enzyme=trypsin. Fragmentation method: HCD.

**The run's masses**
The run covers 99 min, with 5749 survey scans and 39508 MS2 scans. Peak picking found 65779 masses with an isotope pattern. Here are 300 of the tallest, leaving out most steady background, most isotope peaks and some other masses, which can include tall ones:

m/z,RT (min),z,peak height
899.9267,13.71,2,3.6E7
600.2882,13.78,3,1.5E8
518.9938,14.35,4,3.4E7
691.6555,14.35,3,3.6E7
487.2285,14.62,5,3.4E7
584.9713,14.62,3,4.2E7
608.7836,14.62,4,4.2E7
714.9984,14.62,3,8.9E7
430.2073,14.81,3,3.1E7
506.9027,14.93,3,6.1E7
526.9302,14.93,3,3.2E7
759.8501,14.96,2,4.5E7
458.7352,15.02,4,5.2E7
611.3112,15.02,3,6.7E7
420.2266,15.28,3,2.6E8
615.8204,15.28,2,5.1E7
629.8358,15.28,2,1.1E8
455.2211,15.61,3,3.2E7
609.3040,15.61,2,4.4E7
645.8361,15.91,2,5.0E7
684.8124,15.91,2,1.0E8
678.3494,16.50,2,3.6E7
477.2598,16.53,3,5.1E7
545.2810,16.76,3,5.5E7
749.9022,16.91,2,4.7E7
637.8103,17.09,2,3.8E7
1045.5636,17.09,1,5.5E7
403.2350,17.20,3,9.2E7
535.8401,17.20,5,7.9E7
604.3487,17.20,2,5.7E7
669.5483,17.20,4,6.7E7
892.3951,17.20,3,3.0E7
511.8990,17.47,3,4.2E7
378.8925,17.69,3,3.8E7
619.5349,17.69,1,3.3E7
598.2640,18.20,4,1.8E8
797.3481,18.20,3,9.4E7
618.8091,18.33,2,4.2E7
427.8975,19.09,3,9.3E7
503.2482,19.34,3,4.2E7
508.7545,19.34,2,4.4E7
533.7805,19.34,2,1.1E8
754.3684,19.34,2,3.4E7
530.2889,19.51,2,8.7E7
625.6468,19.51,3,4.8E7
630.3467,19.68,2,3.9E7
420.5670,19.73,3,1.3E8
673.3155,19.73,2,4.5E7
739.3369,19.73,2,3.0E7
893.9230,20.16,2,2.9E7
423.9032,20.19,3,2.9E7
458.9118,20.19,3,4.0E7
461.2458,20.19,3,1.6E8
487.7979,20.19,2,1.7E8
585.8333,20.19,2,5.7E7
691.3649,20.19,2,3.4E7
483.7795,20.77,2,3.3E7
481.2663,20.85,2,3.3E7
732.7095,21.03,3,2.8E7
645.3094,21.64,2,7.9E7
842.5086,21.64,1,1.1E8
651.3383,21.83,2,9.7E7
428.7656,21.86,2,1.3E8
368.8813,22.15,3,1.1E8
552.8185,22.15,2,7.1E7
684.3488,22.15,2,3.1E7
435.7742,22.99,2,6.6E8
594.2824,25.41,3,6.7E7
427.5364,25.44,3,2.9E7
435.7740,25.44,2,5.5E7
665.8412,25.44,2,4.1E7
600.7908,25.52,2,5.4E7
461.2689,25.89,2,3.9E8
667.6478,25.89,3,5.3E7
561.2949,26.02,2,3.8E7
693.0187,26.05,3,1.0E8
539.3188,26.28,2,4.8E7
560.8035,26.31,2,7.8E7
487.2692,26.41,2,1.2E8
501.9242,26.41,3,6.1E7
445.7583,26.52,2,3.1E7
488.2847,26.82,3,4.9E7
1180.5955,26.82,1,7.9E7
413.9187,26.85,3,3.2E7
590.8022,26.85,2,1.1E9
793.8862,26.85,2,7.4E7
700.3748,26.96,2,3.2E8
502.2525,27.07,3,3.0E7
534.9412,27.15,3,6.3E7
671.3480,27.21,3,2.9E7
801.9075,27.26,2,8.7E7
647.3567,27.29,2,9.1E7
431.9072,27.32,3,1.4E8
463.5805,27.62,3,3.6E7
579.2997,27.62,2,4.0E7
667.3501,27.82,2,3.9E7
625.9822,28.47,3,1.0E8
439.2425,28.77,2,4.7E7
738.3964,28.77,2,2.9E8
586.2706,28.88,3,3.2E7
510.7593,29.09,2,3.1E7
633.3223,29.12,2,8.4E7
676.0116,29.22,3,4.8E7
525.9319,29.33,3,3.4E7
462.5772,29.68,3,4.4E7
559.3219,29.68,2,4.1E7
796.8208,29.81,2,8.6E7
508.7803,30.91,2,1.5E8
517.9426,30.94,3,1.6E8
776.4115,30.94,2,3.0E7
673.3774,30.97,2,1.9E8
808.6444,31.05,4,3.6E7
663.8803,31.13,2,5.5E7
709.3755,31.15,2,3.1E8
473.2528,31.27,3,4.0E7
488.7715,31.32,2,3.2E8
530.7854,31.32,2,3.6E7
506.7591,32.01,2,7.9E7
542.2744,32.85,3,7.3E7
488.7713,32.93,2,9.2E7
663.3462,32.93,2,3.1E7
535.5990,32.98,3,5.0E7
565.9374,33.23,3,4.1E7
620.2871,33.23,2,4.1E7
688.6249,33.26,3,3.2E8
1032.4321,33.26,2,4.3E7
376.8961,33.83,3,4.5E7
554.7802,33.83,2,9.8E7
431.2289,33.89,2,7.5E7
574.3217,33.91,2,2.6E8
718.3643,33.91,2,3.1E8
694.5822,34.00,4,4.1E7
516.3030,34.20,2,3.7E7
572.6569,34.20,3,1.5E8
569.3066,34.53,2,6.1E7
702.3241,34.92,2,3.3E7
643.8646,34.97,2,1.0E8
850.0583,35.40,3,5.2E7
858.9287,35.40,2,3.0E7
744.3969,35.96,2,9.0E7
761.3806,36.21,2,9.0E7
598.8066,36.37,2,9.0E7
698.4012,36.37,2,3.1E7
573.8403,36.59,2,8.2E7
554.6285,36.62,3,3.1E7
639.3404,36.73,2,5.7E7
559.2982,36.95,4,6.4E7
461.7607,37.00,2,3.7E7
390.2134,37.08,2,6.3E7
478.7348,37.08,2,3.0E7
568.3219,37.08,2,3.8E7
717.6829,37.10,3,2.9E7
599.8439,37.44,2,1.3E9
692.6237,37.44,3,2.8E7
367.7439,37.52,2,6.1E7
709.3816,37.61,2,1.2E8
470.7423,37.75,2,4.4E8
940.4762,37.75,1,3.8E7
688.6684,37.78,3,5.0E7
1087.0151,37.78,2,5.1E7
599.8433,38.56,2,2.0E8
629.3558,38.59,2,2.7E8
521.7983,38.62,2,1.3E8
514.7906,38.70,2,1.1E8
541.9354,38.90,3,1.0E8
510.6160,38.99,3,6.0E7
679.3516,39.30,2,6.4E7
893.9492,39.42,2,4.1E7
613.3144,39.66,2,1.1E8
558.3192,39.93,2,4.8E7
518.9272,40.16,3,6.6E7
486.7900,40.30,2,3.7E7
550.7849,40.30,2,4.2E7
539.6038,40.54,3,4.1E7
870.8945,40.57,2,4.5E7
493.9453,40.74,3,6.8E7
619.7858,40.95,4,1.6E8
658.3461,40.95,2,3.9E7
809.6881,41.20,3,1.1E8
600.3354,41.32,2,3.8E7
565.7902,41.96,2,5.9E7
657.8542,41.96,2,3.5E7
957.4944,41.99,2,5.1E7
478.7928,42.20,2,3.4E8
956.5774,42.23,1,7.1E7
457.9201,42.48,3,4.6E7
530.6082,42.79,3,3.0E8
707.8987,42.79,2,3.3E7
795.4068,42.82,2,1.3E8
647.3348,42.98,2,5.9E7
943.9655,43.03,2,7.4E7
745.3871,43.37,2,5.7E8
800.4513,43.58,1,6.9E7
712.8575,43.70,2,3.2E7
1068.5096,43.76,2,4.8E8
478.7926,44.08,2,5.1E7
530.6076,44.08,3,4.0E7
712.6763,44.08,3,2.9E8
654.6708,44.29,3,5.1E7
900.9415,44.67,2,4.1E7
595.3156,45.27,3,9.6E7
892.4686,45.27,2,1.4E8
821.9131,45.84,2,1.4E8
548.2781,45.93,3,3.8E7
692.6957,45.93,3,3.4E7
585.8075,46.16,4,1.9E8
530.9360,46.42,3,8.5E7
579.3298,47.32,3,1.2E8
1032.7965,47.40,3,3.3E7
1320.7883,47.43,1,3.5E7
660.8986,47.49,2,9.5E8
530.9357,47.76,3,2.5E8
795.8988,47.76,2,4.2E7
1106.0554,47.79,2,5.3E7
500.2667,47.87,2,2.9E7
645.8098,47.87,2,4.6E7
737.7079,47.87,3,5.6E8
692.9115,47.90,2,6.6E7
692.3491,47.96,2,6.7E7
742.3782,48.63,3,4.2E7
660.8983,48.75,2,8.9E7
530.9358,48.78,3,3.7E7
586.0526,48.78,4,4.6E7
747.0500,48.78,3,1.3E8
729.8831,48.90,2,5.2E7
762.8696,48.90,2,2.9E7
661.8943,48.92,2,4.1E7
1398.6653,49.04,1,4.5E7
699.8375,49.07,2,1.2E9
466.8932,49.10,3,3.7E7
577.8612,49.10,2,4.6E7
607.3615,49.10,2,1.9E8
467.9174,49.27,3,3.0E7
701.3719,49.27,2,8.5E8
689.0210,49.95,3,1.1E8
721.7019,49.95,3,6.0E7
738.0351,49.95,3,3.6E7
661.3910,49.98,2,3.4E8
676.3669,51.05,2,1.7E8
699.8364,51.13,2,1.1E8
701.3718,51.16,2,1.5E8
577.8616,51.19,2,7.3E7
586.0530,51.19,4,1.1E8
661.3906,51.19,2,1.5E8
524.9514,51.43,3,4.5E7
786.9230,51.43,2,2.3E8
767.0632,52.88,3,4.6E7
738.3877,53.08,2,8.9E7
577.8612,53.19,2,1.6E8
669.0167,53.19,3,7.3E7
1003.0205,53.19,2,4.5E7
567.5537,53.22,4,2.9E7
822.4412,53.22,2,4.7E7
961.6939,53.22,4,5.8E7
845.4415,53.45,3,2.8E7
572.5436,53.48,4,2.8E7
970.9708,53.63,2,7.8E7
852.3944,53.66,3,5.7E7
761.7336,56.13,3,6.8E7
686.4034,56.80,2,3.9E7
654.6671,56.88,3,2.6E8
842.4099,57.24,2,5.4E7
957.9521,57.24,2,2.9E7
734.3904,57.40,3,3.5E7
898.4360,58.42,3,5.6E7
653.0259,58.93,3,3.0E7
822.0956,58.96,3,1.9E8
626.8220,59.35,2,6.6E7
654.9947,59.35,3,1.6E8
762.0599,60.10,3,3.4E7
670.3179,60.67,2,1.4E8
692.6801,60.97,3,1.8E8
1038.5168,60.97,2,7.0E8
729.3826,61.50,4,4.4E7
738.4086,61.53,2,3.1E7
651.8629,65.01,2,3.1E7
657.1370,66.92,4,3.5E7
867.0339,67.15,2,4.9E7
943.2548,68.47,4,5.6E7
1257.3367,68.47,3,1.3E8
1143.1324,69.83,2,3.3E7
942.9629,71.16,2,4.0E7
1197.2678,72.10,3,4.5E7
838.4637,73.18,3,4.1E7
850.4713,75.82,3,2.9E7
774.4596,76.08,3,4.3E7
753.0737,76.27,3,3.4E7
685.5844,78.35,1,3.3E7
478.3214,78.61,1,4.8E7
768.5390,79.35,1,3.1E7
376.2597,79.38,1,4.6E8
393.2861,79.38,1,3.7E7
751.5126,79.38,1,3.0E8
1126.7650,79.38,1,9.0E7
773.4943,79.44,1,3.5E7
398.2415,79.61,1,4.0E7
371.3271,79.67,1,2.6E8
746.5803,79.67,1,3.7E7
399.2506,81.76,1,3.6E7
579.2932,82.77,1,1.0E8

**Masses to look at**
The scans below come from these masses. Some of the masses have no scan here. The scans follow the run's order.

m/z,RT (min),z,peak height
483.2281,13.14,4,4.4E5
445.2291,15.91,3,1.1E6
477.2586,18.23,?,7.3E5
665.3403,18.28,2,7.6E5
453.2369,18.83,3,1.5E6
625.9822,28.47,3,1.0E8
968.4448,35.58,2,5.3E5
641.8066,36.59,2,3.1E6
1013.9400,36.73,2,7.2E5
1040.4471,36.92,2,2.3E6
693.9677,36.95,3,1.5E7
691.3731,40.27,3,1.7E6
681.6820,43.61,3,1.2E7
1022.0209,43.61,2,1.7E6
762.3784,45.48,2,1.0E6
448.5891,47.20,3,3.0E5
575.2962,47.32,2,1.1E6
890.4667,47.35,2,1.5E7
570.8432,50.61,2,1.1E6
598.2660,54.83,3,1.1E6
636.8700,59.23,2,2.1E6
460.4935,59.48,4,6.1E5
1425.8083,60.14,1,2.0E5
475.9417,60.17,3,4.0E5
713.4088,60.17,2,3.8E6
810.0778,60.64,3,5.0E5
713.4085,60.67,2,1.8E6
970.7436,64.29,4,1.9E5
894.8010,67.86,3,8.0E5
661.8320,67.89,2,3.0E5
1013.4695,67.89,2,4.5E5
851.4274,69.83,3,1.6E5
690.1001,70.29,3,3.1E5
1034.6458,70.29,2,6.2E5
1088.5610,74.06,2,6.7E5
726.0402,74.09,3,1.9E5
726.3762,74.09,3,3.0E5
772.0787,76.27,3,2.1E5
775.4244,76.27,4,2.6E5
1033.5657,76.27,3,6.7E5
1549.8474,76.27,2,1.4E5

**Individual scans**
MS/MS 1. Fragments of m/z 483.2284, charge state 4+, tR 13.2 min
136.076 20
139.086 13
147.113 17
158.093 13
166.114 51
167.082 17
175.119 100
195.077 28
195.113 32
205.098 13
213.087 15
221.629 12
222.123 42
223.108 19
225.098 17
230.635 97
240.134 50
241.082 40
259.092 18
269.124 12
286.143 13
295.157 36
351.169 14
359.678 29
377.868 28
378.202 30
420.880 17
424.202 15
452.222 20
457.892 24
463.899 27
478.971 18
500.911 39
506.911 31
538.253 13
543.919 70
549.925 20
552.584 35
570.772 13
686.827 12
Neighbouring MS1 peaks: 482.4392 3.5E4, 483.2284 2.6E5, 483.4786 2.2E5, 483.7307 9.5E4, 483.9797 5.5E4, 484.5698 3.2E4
Candidates, best first: unknown

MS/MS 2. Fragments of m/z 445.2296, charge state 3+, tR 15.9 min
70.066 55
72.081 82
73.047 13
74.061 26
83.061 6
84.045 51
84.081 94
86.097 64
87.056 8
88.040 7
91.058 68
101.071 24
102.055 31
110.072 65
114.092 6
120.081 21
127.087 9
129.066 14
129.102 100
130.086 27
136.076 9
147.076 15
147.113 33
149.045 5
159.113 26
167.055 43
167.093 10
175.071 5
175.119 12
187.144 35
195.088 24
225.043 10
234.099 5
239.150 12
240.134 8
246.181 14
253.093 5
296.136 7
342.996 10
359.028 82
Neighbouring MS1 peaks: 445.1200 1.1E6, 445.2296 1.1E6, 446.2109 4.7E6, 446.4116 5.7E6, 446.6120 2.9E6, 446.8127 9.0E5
Candidates, best first:
* TLQKPGDGGEFGK (low, 60%)
* another sequence or form (low, 40%)
Peak annotations: 129.102 = y1-H2O, 84.081 = Imm-K-NH3, 86.097 = Imm-L/I, 70.066 = Imm-P, 84.045 = Imm-E-H2O, 187.144 = a2, 147.113 = y1, 102.055 = Imm-E, 130.086 = y1-NH3, 74.061 = y1++, 101.071 = Imm-Q, 120.081 = Imm-F, 88.040 = Imm-D

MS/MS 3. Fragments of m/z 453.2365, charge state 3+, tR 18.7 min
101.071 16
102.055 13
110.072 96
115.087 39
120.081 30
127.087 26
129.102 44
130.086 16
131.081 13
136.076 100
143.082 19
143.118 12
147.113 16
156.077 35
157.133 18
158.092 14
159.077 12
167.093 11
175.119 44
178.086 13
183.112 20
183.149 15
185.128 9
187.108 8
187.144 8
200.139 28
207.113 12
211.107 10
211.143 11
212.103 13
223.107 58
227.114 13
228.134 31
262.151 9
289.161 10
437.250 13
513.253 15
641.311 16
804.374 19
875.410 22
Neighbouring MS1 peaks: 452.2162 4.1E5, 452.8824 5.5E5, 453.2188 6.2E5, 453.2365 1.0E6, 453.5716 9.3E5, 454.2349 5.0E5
Candidates, best first:
* AALNLAYQNHSR (high, 99%)
Peak annotations: 136.076 = Imm-Y, 110.072 = Imm-H, 175.119 = y1, 115.087 = a2, 228.134 = internal-LN, 200.139 = internal-LN-CO, 875.410 = y7, 804.374 = y6, 143.082 = b2, 157.133 = internal-AL-CO, 641.311 = y5, 101.071 = Imm-Q, 513.253 = y4, 158.092 = y1-NH3, 185.128 = internal-AL, 262.151 = y2

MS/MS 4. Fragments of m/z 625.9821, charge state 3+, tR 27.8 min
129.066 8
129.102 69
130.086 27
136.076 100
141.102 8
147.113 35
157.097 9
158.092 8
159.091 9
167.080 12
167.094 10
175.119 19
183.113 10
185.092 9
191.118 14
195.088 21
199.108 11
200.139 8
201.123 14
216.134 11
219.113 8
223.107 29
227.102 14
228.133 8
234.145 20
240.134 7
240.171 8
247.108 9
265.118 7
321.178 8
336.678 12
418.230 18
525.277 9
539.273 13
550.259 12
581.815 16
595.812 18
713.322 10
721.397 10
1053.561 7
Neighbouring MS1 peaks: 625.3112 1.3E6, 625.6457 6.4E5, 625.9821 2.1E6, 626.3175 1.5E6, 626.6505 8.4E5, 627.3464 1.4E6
Candidates, best first:
* AAGHATIVLAGAEYGSGSSR isolated at M+1 (low, 60%)
* another sequence or form (low, 40%)
Peak annotations: 136.076 = Imm-Y, 175.119 = y1, 581.815 = b13++, 550.259 = y6, 713.322 = y7, 721.397 = b8, 158.092 = y1-NH3

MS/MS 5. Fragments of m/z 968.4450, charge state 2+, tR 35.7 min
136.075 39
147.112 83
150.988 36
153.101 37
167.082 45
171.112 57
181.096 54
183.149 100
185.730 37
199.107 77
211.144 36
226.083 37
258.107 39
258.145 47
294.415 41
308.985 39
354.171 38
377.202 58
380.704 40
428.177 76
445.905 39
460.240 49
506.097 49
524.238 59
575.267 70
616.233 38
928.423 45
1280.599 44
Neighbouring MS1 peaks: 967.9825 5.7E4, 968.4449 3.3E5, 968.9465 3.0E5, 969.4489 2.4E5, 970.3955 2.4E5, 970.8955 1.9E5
Candidates, best first:
* LPTNDDASLQEIDM(+15.99)TEK (medium, 80%)
* another sequence or form (very low, 20%)
Peak annotations: 183.149 = a2, 147.112 = y1, 428.177 = internal-PTND, 575.267 = y5-CH4SO, 524.238 = y4, 377.202 = y3, 460.240 = y4-CH4SO, 258.145 = y2-H2O, 1280.599 = y11, 211.144 = b2

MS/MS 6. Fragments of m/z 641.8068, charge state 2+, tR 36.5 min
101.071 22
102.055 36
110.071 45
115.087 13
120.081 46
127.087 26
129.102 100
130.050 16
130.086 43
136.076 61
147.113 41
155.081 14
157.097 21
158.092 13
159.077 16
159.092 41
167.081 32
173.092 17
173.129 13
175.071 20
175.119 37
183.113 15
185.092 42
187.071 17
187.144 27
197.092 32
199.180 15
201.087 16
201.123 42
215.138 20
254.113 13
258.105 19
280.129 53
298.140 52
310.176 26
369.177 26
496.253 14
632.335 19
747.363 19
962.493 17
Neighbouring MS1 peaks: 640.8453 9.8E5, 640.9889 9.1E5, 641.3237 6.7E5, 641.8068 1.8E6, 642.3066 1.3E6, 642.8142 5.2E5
Candidates, best first:
* (+42.01)-ATTAAGNSAWYK (fairly high, 90%)
Peak annotations: 129.102 = y1-H2O, 136.076 = Imm-Y, 298.140 = b3-H2O, 130.086 = y1-NH3, 159.092 = Imm-W, 147.113 = y1, 197.092 = b2-H2O, 310.176 = y2, 369.177 = b4-H2O, 496.253 = y3

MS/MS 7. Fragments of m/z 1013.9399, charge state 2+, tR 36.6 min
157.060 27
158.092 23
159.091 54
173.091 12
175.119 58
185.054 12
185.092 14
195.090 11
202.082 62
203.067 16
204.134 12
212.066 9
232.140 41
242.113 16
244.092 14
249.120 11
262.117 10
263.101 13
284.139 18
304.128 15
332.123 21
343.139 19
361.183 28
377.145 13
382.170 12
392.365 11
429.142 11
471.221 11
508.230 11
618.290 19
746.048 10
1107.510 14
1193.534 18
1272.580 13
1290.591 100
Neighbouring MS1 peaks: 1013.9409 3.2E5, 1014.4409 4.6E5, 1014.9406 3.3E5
Candidates, best first:
* SNFDSWPSGSATTAGAEEGR (fairly high, 90%)
Peak annotations: 1290.591 = y14, 202.082 = b2, 175.119 = y1, 159.091 = Imm-W, 232.140 = y2, 361.183 = y3, 158.092 = y1-NH3, 332.123 = b3-NH3, 618.290 = y6, 1193.534 = y13, 284.139 = internal-WP, 203.067 = internal-DS, 242.113 = internal-PSG, 185.092 = internal-PS, 1272.580 = y14-H2O, 263.101 = internal-FD, 377.145 = internal-NFD, 185.054 = b2-NH3, 173.091 = internal-AT, 262.117 = internal-NF

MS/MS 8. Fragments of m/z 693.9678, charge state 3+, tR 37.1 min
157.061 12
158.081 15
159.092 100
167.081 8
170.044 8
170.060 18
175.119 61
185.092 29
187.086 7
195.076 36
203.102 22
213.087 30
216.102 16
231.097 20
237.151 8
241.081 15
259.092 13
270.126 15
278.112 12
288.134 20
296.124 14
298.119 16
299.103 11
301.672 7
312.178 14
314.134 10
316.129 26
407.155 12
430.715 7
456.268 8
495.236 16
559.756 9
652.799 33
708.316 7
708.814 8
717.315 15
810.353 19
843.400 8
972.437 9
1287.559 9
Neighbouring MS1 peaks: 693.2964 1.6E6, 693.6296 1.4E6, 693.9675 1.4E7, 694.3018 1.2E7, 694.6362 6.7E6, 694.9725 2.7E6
Candidates, best first:
* ETTEWEWEEEEEAARR (high, 99%)
Peak annotations: 159.092 = Imm-W, 175.119 = y1, 652.799 = y10++, 213.087 = b2-H2O, 316.129 = internal-EW, 203.102 = a2, 231.097 = b2, 288.134 = internal-EW-CO, 810.353 = y12++, 298.119 = internal-EW-H2O, 495.236 = y8++, 241.081 = internal-EE-H2O, 717.315 = y11++, 259.092 = internal-EE, 314.134 = b3-H2O, 972.437 = y8-NH3, 1287.559 = y10-NH3, 559.756 = y9++, 843.400 = y7-NH3, 237.151 = y4++, 456.268 = y4-NH3, 708.814 = y11-H2O++ iso1, 430.715 = y7++, 301.672 = y5++, 708.316 = y11-H2O++

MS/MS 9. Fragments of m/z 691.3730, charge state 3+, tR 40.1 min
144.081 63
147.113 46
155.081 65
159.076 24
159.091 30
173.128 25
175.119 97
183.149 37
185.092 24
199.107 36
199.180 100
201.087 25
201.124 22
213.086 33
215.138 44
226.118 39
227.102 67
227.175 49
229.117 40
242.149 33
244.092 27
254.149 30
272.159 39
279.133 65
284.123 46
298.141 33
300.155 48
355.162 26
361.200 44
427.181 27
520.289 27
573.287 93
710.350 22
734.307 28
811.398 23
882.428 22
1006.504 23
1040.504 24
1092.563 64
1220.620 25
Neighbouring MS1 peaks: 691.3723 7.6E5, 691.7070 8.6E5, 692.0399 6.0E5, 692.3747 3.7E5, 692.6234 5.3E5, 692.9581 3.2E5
Candidates, best first:
* ILTGLGPEAGAPLATHPDVDK (fairly high, 90%)
Peak annotations: 199.180 = a2, 573.287 = y5, 1092.563 = y10, 227.175 = b2, 284.123 = internal-GPE, 147.113 = y1, 226.118 = internal-GAP, 272.159 = internal-LTG, 298.141 = internal-PEA, 254.149 = internal-LTG-H2O, 520.289 = internal-PLATH, 427.181 = internal-PDVD, 355.162 = internal-GPEA, 1220.620 = y12, 811.398 = y7, 882.428 = y8, 710.350 = y6

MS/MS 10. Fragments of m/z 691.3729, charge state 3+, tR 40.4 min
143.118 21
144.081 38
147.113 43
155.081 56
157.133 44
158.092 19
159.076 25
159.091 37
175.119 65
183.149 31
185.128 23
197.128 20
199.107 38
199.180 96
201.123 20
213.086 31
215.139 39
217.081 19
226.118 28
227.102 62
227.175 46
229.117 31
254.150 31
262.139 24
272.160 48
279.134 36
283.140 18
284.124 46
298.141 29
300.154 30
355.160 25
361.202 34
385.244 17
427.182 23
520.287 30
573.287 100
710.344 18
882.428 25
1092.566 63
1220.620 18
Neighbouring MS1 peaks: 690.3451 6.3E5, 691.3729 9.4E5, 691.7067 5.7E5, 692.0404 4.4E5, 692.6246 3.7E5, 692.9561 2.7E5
The same precursor as scan 9 and at about the same time. Shared peaks include that scan's b2, y1, y5, y6, y8, y10 and y12.
Candidates, best first:
* ILTGLGPEAGAPLATHPDVDK (high, 99%)
Peak annotations: 573.287 = y5, 199.180 = a2, 1092.566 = y10, 272.160 = internal-LTG, 227.175 = b2, 284.124 = internal-GPE, 147.113 = y1, 361.202 = y3, 254.150 = internal-LTG-H2O, 520.287 = internal-PLATH, 298.141 = internal-PEA, 226.118 = internal-GAP, 882.428 = y8, 355.160 = internal-GPEA, 262.139 = y2, 427.182 = internal-PDVD, 710.344 = y6, 1220.620 = y12, 385.244 = b4

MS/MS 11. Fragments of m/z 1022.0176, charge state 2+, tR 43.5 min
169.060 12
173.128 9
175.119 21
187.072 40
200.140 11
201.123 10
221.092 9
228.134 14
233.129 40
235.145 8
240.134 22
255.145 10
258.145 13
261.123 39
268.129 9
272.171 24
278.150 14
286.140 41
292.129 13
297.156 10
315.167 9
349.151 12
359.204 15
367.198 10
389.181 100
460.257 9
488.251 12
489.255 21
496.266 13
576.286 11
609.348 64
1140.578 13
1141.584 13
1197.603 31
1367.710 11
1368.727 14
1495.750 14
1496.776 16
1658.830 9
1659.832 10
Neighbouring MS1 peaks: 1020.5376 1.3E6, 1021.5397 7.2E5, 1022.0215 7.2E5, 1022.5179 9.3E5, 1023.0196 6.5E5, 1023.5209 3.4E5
Candidates, best first:
* EGVVYGAGIGPGVYDIHSPR (high, 99%)
Peak annotations: 609.348 = y5, 286.140 = b3, 187.072 = b2, 1197.603 = y11, 272.171 = y2, 175.119 = y1, 359.204 = y3, 228.134 = internal-GIG, 292.129 = internal-YGA, 1141.584 = y10 iso1, 496.266 = y4, 1140.578 = y10, 258.145 = a3, 349.151 = internal-YGAG, 169.060 = b2-H2O, 1367.710 = y13, 1659.832 = y16 iso1, 367.198 = b4-H2O, 255.145 = y2-NH3, 221.092 = internal-YG, 1658.830 = y16, 268.129 = b3-H2O

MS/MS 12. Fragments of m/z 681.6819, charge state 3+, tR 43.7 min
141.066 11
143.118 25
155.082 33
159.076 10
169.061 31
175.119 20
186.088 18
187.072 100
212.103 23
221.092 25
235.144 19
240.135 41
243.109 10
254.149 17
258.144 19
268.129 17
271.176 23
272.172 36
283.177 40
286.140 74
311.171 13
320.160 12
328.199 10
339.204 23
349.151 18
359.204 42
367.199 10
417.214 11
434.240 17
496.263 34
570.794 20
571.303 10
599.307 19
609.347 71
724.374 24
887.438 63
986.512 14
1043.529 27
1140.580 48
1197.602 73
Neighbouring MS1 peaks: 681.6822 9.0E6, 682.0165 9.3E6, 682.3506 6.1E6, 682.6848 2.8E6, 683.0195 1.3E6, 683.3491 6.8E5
The same neutral mass as scan 11, in a different charge state and at about the same time. Shared peaks include scan 11's b3, y1, y2, y3, y4, y5, y10 and y11.
Candidates, best first:
* EGVVYGAGIGPGVYDIHSPR (high, 99%)
Peak annotations: 187.072 = b2, 286.140 = b3, 1197.602 = y11, 609.347 = y5, 887.438 = y7, 1140.580 = y10, 359.204 = y3, 272.172 = y2, 496.263 = y4, 155.082 = internal-GP, 169.061 = b2-H2O, 1043.529 = y9, 221.092 = internal-YG, 724.374 = y6, 212.103 = internal-GPG, 570.794 = y10++, 175.119 = y1, 258.144 = a3, 599.307 = y11++, 349.151 = internal-YGAG, 186.088 = internal-GAG, 268.129 = b3-H2O, 254.149 = internal-PGV, 986.512 = y8, 311.171 = internal-GPGV, 320.160 = internal-VYG, 417.214 = internal-PGVY, 367.199 = b4-H2O, 159.076 = a2

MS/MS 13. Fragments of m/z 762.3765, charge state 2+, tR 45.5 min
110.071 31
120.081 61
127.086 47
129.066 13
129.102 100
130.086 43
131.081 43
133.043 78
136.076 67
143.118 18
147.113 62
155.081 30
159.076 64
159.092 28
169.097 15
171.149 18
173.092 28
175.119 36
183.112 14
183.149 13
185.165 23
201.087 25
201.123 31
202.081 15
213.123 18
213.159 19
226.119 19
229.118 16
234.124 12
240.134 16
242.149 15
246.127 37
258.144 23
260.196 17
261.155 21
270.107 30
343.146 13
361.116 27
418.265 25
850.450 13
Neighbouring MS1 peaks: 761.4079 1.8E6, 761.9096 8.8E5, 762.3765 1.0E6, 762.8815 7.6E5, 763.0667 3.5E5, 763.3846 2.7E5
Candidates, best first:
* AEC(+57.02)LSILQNSFNK (fairly high, 90%)
Peak annotations: 129.102 = y1-H2O, 133.043 = Imm-C(cam), 147.113 = y1, 120.081 = Imm-F, 130.086 = y1-NH3, 173.092 = a2, 361.116 = b3, 201.087 = b2, 261.155 = y2

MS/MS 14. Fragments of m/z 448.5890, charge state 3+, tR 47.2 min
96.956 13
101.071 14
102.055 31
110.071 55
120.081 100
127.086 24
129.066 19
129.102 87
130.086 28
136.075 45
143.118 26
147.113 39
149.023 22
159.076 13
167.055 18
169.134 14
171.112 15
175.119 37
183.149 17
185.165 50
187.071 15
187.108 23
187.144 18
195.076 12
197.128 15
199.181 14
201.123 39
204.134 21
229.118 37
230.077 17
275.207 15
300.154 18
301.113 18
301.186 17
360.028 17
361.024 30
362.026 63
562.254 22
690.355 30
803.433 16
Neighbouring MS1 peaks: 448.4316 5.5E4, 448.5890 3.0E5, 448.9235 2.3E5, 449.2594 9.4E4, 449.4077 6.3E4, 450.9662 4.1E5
Candidates, best first:
* AGGDVTLGELLK(+43.01)K (very low, 25%)
* another sequence or form (medium, 75%)
Peak annotations: 129.102 = y1-H2O, 147.113 = y1, 102.055 = Imm-E, 130.086 = y1-NH3, 129.066 = b2, 301.113 = b4, 301.186 = y2-NH3, 101.071 = a2

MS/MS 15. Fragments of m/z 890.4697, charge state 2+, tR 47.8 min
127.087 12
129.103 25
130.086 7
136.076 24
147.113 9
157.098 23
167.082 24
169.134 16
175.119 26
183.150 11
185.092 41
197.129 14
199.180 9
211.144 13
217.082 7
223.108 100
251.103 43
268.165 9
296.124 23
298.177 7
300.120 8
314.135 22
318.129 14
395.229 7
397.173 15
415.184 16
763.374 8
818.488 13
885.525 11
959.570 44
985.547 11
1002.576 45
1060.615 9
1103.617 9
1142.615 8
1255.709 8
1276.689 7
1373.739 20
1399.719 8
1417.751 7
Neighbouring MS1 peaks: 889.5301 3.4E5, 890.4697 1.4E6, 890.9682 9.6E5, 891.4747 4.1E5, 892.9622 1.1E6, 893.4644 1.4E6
Candidates, best first:
* SYLPSETPSPLVK(+43.01)YR (low, 40%)
* another sequence or form (low, 60%)
Peak annotations: 223.108 = a2, 1002.576 = y8, 251.103 = b2, 175.119 = y1, 136.076 = Imm-Y, 296.124 = internal-PSE-H2O, 314.135 = internal-PSE, 415.184 = internal-PSET, 318.129 = internal-SET, 818.488 = y6, 985.547 = y8-NH3, 1103.617 = y9, 300.120 = internal-SET-H2O, 1399.719 = y12-NH3, 395.229 = internal-PSPL, 298.177 = internal-LPS

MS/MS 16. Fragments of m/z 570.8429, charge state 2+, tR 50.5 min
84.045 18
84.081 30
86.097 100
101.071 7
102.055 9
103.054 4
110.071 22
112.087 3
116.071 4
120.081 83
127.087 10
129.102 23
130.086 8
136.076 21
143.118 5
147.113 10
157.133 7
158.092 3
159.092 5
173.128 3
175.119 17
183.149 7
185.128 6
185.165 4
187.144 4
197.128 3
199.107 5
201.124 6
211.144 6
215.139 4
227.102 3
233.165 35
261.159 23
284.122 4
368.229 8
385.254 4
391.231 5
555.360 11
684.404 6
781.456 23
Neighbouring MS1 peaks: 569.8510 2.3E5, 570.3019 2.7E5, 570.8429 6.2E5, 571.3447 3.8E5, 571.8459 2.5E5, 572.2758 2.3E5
Candidates, best first:
* IFVPEGLPLR (high, 99%)
Peak annotations: 86.097 = Imm-L/I, 120.081 = Imm-F, 233.165 = a2, 781.456 = y7, 261.159 = b2, 84.045 = Imm-E-H2O, 175.119 = y1, 555.360 = y5, 102.055 = Imm-E, 368.229 = y3-NH3, 183.149 = internal-LP-CO, 211.144 = internal-LP, 684.404 = y6, 199.107 = internal-PE-CO, 391.231 = y7++, 284.122 = internal-PEG, 385.254 = y3, 227.102 = internal-PE, 112.087 = Imm-R-NH3, 197.128 = internal-VP, 158.092 = y1-NH3

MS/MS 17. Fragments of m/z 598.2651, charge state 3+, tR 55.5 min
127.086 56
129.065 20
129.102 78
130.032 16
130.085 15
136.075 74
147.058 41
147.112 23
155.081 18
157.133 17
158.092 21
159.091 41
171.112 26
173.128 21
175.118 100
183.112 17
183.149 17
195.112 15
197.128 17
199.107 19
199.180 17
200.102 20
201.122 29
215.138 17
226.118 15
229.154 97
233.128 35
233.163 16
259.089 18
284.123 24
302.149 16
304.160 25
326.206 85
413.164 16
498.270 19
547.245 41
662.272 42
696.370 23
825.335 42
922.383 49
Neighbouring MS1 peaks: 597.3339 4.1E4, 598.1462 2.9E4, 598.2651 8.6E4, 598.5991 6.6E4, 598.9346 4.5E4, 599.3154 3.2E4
Candidates, best first:
* K(+43.01)EEFFFPYDNEER (low, 40%)
* (+43.01)-KEEFFFPYDNEER (very low, 35%)
* another sequence or form (very low, 25%)
The doubt is over which residue is modified.
Peak annotations for the first candidate: 175.118 = y1, 136.075 = Imm-Y, 922.383 = y7, 662.272 = y5, 825.335 = y6, 547.245 = y4, 304.160 = y2, 284.123 = b2-NH3, 158.092 = y1-NH3, 413.164 = b3-NH3

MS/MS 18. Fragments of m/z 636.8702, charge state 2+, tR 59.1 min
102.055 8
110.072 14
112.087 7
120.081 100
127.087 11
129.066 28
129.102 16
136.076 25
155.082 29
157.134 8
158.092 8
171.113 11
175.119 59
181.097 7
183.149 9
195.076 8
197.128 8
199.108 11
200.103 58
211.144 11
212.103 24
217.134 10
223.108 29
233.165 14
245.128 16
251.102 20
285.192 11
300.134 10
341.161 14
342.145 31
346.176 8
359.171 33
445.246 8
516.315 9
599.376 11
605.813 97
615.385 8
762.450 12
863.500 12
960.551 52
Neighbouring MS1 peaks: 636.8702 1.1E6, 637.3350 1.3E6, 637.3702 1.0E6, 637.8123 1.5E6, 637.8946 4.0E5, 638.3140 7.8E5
Candidates, best first:
* AGALPTFVLLDR (high, 99%)
Peak annotations: 120.081 = Imm-F, 175.119 = y1, 200.103 = b3, 960.551 = y8, 129.066 = b2, 863.500 = y7, 762.450 = y6, 516.315 = y4, 615.385 = y5, 346.176 = internal-PTF, 445.246 = internal-PTFV, 158.092 = y1-NH3, 112.087 = Imm-R-NH3

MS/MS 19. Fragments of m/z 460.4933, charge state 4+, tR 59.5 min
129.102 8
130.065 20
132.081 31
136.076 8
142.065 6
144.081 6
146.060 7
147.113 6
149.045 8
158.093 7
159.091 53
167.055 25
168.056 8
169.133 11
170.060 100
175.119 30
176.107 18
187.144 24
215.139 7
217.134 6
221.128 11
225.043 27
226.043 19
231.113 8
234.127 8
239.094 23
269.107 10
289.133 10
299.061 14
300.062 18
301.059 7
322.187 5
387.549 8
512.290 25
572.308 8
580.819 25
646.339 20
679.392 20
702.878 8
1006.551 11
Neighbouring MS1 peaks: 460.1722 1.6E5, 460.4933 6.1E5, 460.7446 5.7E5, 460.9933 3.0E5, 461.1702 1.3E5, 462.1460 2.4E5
Candidates, best first:
* WFTLMHSTRPFIFR (high, 99%)
Peak annotations: 159.091 = Imm-W, 175.119 = y1, 512.290 = y8++, 580.819 = y9++, 679.392 = y5, 646.339 = y10++, 1006.551 = y8-NH3, 702.878 = y11++, 572.308 = y9-NH3++, 387.549 = y9+++, 158.093 = y1-NH3, 322.187 = y2

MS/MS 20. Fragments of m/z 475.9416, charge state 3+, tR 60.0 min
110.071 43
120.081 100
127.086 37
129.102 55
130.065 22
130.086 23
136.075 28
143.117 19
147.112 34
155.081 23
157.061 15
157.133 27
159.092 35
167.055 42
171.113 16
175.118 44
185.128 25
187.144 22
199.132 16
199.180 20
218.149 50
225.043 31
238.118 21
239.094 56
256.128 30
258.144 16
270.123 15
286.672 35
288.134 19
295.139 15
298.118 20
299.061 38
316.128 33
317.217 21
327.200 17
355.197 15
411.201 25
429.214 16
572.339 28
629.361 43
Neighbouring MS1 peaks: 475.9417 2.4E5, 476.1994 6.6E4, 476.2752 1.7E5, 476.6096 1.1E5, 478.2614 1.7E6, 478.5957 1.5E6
Candidates, best first:
* EWIIAALGPSAVAK (high, 99%)
Peak annotations: 129.102 = y1-H2O, 218.149 = y2, 629.361 = y7, 286.672 = y6++, 159.092 = Imm-W, 147.112 = y1, 316.128 = b2, 256.128 = internal-PSA, 572.339 = y6, 411.201 = b3-H2O, 130.086 = y1-NH3, 238.118 = internal-PSA-H2O, 317.217 = y3, 298.118 = b2-H2O, 288.134 = a2, 258.144 = internal-SAV, 429.214 = b3, 355.197 = internal-LGPS

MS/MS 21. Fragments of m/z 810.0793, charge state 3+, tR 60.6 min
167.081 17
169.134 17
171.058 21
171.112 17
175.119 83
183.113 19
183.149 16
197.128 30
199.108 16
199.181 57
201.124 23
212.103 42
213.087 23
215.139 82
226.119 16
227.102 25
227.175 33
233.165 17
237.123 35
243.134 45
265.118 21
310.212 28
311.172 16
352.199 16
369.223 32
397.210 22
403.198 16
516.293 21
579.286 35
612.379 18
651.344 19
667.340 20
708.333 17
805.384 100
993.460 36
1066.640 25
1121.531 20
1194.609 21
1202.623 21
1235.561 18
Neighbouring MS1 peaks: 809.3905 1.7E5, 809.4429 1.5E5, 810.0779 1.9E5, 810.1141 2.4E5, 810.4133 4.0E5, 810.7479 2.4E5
Candidates, best first:
* ELLASHPGLEFLQSTPEFQER (fairly high, 90%)
Peak annotations: 805.384 = y6, 175.119 = y1, 215.139 = a2, 199.181 = internal-LL-CO, 243.134 = b2, 993.460 = y8, 579.286 = y4, 227.175 = internal-LL, 227.102 = internal-PE, 397.210 = internal-PGLE, 1194.609 = b11, 1121.531 = y9, 651.344 = b6, 171.112 = internal-GL, 708.333 = y5, 199.108 = internal-TP, 403.198 = y6++

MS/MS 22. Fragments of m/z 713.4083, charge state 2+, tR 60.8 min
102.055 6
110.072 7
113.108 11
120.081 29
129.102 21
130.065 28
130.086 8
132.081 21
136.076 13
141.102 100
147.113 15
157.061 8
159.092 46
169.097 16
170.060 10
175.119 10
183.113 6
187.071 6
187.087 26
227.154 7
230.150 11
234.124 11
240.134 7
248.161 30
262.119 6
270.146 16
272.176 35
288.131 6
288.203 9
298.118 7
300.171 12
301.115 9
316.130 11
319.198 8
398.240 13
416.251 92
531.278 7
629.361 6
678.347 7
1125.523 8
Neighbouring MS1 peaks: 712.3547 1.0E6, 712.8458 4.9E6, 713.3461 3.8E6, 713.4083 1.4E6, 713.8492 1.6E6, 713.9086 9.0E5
Same neutral mass as scan 20, at another charge. Recurring here: scan 20's b2, y1 and y7.
Candidates, best first:
* EWIIAALGPSAVAK (low, 60%)
* another sequence or form (low, 40%)
Peak annotations: 159.092 = Imm-W, 129.102 = y1-H2O, 147.113 = y1, 398.240 = y9-H2O++, 316.130 = b2, 130.086 = y1-NH3, 298.118 = b2-H2O, 288.131 = a2, 629.361 = y7, 102.055 = a1
Probably co-isolated: LWGENFFDPATK, charge 2, m/z 712.85; its peaks: 248.161 = y2, 300.171 = b2, 319.198 = y3, 416.251 = y4, 531.278 = y5, 678.347 = y6, 1125.523 = y10

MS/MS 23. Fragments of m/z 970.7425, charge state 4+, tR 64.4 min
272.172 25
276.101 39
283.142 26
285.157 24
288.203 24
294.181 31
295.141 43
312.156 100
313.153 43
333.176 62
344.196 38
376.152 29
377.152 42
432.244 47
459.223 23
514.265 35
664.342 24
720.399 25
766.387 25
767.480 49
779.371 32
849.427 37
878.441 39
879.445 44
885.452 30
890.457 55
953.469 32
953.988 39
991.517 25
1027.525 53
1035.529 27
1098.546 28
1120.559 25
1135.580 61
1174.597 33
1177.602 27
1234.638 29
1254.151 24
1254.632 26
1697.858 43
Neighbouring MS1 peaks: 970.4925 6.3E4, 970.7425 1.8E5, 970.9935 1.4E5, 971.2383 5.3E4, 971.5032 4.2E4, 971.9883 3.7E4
Candidates, best first:
* DTINPTLM(+15.99)QTLEGTPVFVHAGPFANIAHGNSSIVADK isolated at M+1 (low, 55%)
* another sequence or form (low, 45%)
Peak annotations: 312.156 = b3-H2O, 333.176 = y3, 890.457 = y9, 1027.525 = y10, 432.244 = y4, 1697.858 = y17, 344.196 = internal-PVF, 849.427 = y17++, 514.265 = y10++, 1174.597 = y23++, 953.469 = y19++, 1098.546 = y11, 459.223 = internal-PTLM(+15.99)

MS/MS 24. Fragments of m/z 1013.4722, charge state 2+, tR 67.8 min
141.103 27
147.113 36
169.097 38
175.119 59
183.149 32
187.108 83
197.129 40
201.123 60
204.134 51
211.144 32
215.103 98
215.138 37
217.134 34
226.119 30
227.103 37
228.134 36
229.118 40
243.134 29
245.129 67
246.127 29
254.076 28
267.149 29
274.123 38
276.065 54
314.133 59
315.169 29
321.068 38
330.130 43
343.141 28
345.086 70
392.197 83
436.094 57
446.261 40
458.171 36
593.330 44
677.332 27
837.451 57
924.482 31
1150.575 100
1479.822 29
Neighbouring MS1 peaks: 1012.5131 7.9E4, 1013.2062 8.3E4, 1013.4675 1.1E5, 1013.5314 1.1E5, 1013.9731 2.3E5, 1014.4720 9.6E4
Candidates, best first:
* DVDC(+57.02)C(+57.02)LIPESPFFLEGK (high, 99%)
Peak annotations: 1150.575 = y10, 215.103 = b2, 187.108 = a2, 392.197 = internal-PFF, 314.133 = internal-PES, 837.451 = y7, 436.094 = internal-DC(+57.02)C(+57.02), 204.134 = y2, 593.330 = y5, 330.130 = b3, 446.261 = y4, 147.113 = y1, 924.482 = y8, 315.169 = y3-H2O

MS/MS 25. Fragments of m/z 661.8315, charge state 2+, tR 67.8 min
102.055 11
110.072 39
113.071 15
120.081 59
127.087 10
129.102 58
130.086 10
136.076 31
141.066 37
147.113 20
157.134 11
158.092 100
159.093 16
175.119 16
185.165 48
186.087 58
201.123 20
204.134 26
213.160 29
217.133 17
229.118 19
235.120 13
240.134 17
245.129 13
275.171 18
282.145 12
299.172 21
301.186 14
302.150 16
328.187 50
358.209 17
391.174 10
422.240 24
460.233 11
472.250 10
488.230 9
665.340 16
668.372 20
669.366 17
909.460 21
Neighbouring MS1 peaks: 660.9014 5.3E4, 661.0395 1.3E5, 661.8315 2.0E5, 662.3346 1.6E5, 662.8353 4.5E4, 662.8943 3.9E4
Candidates, best first:
* NALDPFGWFAGK (high, 99%)
Peak annotations: 158.092 = a2, 120.081 = Imm-F, 186.087 = b2, 129.102 = y1-H2O, 204.134 = y2, 422.240 = y4, 299.172 = b3, 909.460 = y8, 147.113 = y1, 201.123 = internal-LD-CO, 229.118 = internal-LD, 275.171 = y3, 217.133 = internal-PF-CO, 302.150 = internal-PFG, 665.340 = y6, 159.093 = Imm-W, 245.129 = internal-PF, 282.145 = b3-NH3, 130.086 = y1-NH3, 391.174 = internal-FGW, 488.230 = internal-PFGW

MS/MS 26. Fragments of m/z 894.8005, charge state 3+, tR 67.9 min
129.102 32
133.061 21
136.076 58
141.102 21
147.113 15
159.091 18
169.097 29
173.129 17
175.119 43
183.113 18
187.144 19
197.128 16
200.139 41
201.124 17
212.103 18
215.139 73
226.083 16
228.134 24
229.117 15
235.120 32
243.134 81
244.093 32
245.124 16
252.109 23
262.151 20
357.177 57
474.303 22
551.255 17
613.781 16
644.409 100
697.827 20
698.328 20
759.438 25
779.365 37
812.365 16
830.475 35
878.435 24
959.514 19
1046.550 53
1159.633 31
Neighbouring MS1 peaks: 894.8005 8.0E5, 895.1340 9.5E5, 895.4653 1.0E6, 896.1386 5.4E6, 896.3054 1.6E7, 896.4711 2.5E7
Candidates, best first:
* IENIEGLNHFNEILSEADGIIVSR (fairly high, 90%)
Peak annotations: 644.409 = y6, 243.134 = b2, 215.139 = a2, 357.177 = b3, 1046.550 = y10, 175.119 = y1, 200.139 = internal-NI-CO, 830.475 = y8, 244.093 = internal-EN, 1159.633 = y11, 759.438 = y7, 228.134 = internal-NI, 252.109 = internal-NH, 474.303 = y4, 262.151 = y2, 959.514 = y9, 183.113 = internal-LS-H2O, 201.124 = internal-LS, 173.129 = internal-LS-CO, 226.083 = internal-EN-H2O, 245.124 = y2-NH3

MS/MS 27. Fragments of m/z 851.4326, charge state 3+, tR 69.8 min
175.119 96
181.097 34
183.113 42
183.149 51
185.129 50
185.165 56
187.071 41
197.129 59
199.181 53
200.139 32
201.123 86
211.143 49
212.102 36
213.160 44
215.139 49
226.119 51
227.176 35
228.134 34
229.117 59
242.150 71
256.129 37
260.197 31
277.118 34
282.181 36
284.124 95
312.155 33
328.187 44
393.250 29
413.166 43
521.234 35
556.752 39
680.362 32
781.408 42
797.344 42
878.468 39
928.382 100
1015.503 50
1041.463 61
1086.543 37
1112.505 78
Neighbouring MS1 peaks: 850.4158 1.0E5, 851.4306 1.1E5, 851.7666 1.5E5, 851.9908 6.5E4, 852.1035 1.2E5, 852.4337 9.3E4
Candidates, best first:
* SATAHEEAMLAIGALAYATGTEFVK (fairly high, 90%)
Peak annotations: 928.382 = b9, 1112.505 = b11, 242.150 = internal-AIG, 1041.463 = b10, 197.129 = y3++, 1015.503 = y9, 797.344 = b8, 781.408 = y7, 878.468 = y17++, 556.752 = b11++, 1086.543 = y10, 521.234 = b10++, 680.362 = y6, 393.250 = y3

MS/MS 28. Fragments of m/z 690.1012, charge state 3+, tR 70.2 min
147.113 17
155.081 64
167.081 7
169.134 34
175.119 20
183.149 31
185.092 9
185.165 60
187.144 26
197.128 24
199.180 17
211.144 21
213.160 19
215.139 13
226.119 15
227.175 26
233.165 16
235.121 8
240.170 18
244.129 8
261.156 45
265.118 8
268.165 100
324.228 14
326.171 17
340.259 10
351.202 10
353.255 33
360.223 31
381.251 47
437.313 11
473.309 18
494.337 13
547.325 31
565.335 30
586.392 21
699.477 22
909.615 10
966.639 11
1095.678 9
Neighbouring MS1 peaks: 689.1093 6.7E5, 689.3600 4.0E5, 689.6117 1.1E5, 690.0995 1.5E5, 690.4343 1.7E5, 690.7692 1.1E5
Candidates, best first:
* IVPGLLPSPVEGPIILIVNK (high, 99%)
Peak annotations: 268.165 = internal-PGL, 185.165 = a2, 381.251 = internal-PGLL, 261.156 = y2, 360.223 = y3, 565.335 = internal-PGLLPS, 699.477 = y6, 586.392 = y5, 213.160 = b2, 473.309 = y4, 326.171 = internal-PVE, 147.113 = y1, 324.228 = internal-LLP, 437.313 = internal-PIIL, 966.639 = y9, 340.259 = internal-IIL, 909.615 = y8, 1095.678 = y10, 244.129 = y2-NH3

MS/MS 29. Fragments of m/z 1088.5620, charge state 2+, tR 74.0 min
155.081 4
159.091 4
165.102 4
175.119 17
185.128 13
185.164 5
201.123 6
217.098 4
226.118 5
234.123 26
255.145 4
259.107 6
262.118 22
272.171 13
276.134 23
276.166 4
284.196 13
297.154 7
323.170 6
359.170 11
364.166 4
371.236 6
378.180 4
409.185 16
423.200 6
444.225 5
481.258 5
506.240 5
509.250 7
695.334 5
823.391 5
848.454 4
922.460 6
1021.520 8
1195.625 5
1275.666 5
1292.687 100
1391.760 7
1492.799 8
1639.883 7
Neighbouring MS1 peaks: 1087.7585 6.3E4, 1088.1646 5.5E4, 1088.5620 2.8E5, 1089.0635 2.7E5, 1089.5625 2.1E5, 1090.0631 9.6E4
Candidates, best first:
* NFFQFTVPGPAWWQVVPR (high, 99%)
Peak annotations: 1292.687 = y11, 234.123 = a2, 276.134 = internal-FQ, 262.118 = b2, 175.119 = y1, 409.185 = b3, 272.171 = y2, 1492.799 = y13, 1639.883 = y14, 1391.760 = y12, 509.250 = internal-PGPAW, 371.236 = y3, 423.200 = internal-FFQ, 201.123 = internal-TV, 323.170 = internal-PGPA, 226.118 = internal-GPA, 1195.625 = y10, 1275.666 = y11-NH3, 155.081 = internal-PG, 159.091 = Imm-W, 255.145 = y2-NH3

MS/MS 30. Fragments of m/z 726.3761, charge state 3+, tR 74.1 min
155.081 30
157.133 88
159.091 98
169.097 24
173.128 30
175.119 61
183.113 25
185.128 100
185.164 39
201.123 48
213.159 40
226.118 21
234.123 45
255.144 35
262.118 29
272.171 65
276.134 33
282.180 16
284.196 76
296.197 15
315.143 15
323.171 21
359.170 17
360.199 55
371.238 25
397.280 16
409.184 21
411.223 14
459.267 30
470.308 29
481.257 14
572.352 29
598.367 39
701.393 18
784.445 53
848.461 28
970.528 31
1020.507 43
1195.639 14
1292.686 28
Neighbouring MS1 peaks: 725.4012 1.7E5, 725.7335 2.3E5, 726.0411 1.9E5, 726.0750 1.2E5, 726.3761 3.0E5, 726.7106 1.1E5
Candidates, best first:
* NFFQFTVPGPAWWQVVPR isolated at M+1 (high, 99%)
Peak annotations: 159.091 = Imm-W, 272.171 = y2, 175.119 = y1, 784.445 = y6, 201.123 = internal-TV, 234.123 = a2, 598.367 = y5, 255.144 = y2-NH3, 276.134 = internal-FQ, 970.528 = y7, 173.128 = internal-TV-CO, 155.081 = internal-PG, 262.118 = b2, 470.308 = y4, 1292.686 = y11, 371.238 = y3, 183.113 = internal-TV-H2O, 169.097 = internal-PA, 323.171 = internal-PGPA, 226.118 = internal-GPA, 409.184 = b3, 315.143 = internal-WQ, 296.197 = internal-VVP, 1195.639 = y10

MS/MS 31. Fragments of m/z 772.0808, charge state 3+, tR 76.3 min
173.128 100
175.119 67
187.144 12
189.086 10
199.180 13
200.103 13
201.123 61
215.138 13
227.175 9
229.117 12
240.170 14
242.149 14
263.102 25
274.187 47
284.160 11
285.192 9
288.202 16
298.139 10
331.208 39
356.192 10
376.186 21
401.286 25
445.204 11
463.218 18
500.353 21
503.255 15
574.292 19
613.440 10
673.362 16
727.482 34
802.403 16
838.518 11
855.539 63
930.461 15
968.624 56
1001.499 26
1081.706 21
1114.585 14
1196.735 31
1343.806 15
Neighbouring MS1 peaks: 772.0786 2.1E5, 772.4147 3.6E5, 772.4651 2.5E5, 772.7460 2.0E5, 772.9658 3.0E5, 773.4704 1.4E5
Candidates, best first:
* STLTDSLVAAAGIIAQEVAGD(+57.02)VR (low, 40%)
* another sequence or form (low, 60%)
Peak annotations: 175.119 = y1, 274.187 = y2, 1001.499 = y9, 574.292 = y5, 802.403 = y7, 673.362 = y6, 930.461 = y8, 503.255 = y4, 242.149 = internal-VAA, 1114.585 = y10, 200.103 = internal-AAG, 284.160 = b3-H2O, 189.086 = b2

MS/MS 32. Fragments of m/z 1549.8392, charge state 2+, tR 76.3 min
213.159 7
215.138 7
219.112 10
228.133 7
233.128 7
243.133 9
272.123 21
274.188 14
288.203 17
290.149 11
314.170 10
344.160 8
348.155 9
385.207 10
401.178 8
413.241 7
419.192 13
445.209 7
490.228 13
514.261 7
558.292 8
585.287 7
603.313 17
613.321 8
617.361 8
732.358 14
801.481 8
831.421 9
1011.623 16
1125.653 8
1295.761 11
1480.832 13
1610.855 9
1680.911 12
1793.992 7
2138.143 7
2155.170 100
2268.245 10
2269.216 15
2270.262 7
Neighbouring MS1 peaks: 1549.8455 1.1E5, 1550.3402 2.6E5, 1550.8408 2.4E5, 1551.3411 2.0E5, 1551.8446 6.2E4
Candidates, best first:
* AFAEALEVIPYTLAENAGLNPIAIVTELR (high, 99%)
Peak annotations: 2155.170 = y20, 272.123 = internal-AEA, 288.203 = y2, 603.313 = b6, 1011.623 = y9, 732.358 = b7, 1480.832 = y14, 490.228 = b5, 419.192 = b4, 1680.911 = y16, 1295.761 = y12, 290.149 = b3, 314.170 = internal-EAL, 385.207 = internal-AEAL, 219.112 = b2, 2268.245 = y21, 243.133 = internal-LE, 831.421 = b8, 348.155 = internal-FAE, 801.481 = y7, 1125.653 = y10, 617.361 = y5, 401.178 = b4-H2O, 1793.992 = y17, 228.133 = internal-LN, 2138.143 = y20-NH3, 413.241 = internal-ALEV, 215.138 = internal-TL, 213.159 = internal-VI

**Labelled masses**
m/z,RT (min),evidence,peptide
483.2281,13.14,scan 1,unassigned
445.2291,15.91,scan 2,TLQKPGDGGEFGK (uncertain)
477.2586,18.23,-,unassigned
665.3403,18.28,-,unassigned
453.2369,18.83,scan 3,AALNLAYQNHSR
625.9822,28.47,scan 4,AAGHATIVLAGAEYGSGSSR isolated at M+1 (uncertain)
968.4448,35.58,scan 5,LPTNDDASLQEIDM(+15.99)TEK (uncertain)
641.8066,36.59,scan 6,(+42.01)-ATTAAGNSAWYK
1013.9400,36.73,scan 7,SNFDSWPSGSATTAGAEEGR
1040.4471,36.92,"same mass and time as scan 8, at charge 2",ETTEWEWEEEEEAARR
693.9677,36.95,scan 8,ETTEWEWEEEEEAARR
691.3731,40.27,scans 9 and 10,ILTGLGPEAGAPLATHPDVDK
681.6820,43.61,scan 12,EGVVYGAGIGPGVYDIHSPR
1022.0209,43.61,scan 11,EGVVYGAGIGPGVYDIHSPR
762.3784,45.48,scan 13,AEC(+57.02)LSILQNSFNK
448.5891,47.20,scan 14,AGGDVTLGELLK(+43.01)K (only a guess)
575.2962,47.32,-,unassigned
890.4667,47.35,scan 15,SYLPSETPSPLVK(+43.01)YR (only a guess)
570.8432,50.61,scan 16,IFVPEGLPLR
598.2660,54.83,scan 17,K(+43.01)EEFFFPYDNEER (only a guess)
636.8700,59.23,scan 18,AGALPTFVLLDR
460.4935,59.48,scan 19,WFTLMHSTRPFIFR
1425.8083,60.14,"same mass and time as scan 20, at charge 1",EWIIAALGPSAVAK
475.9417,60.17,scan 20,EWIIAALGPSAVAK
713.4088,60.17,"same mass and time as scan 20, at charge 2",EWIIAALGPSAVAK
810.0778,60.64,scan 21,ELLASHPGLEFLQSTPEFQER
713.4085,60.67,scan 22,EWIIAALGPSAVAK (uncertain)
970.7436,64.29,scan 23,DTINPTLM(+15.99)QTLEGTPVFVHAGPFANIAHGNSSIVADK isolated at M+1 (uncertain)
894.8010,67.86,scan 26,IENIEGLNHFNEILSEADGIIVSR
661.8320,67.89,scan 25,NALDPFGWFAGK
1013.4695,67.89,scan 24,DVDC(+57.02)C(+57.02)LIPESPFFLEGK
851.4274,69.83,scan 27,SATAHEEAMLAIGALAYATGTEFVK
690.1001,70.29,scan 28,IVPGLLPSPVEGPIILIVNK
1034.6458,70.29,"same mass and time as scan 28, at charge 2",IVPGLLPSPVEGPIILIVNK
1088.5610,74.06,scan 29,NFFQFTVPGPAWWQVVPR
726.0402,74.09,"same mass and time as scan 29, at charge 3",NFFQFTVPGPAWWQVVPR
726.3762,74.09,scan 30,NFFQFTVPGPAWWQVVPR isolated at M+1
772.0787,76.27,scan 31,STLTDSLVAAAGIIAQEVAGD(+57.02)VR (only a guess)
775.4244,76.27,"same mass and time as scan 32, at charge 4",AFAEALEVIPYTLAENAGLNPIAIVTELR
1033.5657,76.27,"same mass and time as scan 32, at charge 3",AFAEALEVIPYTLAENAGLNPIAIVTELR
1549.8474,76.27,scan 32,AFAEALEVIPYTLAENAGLNPIAIVTELR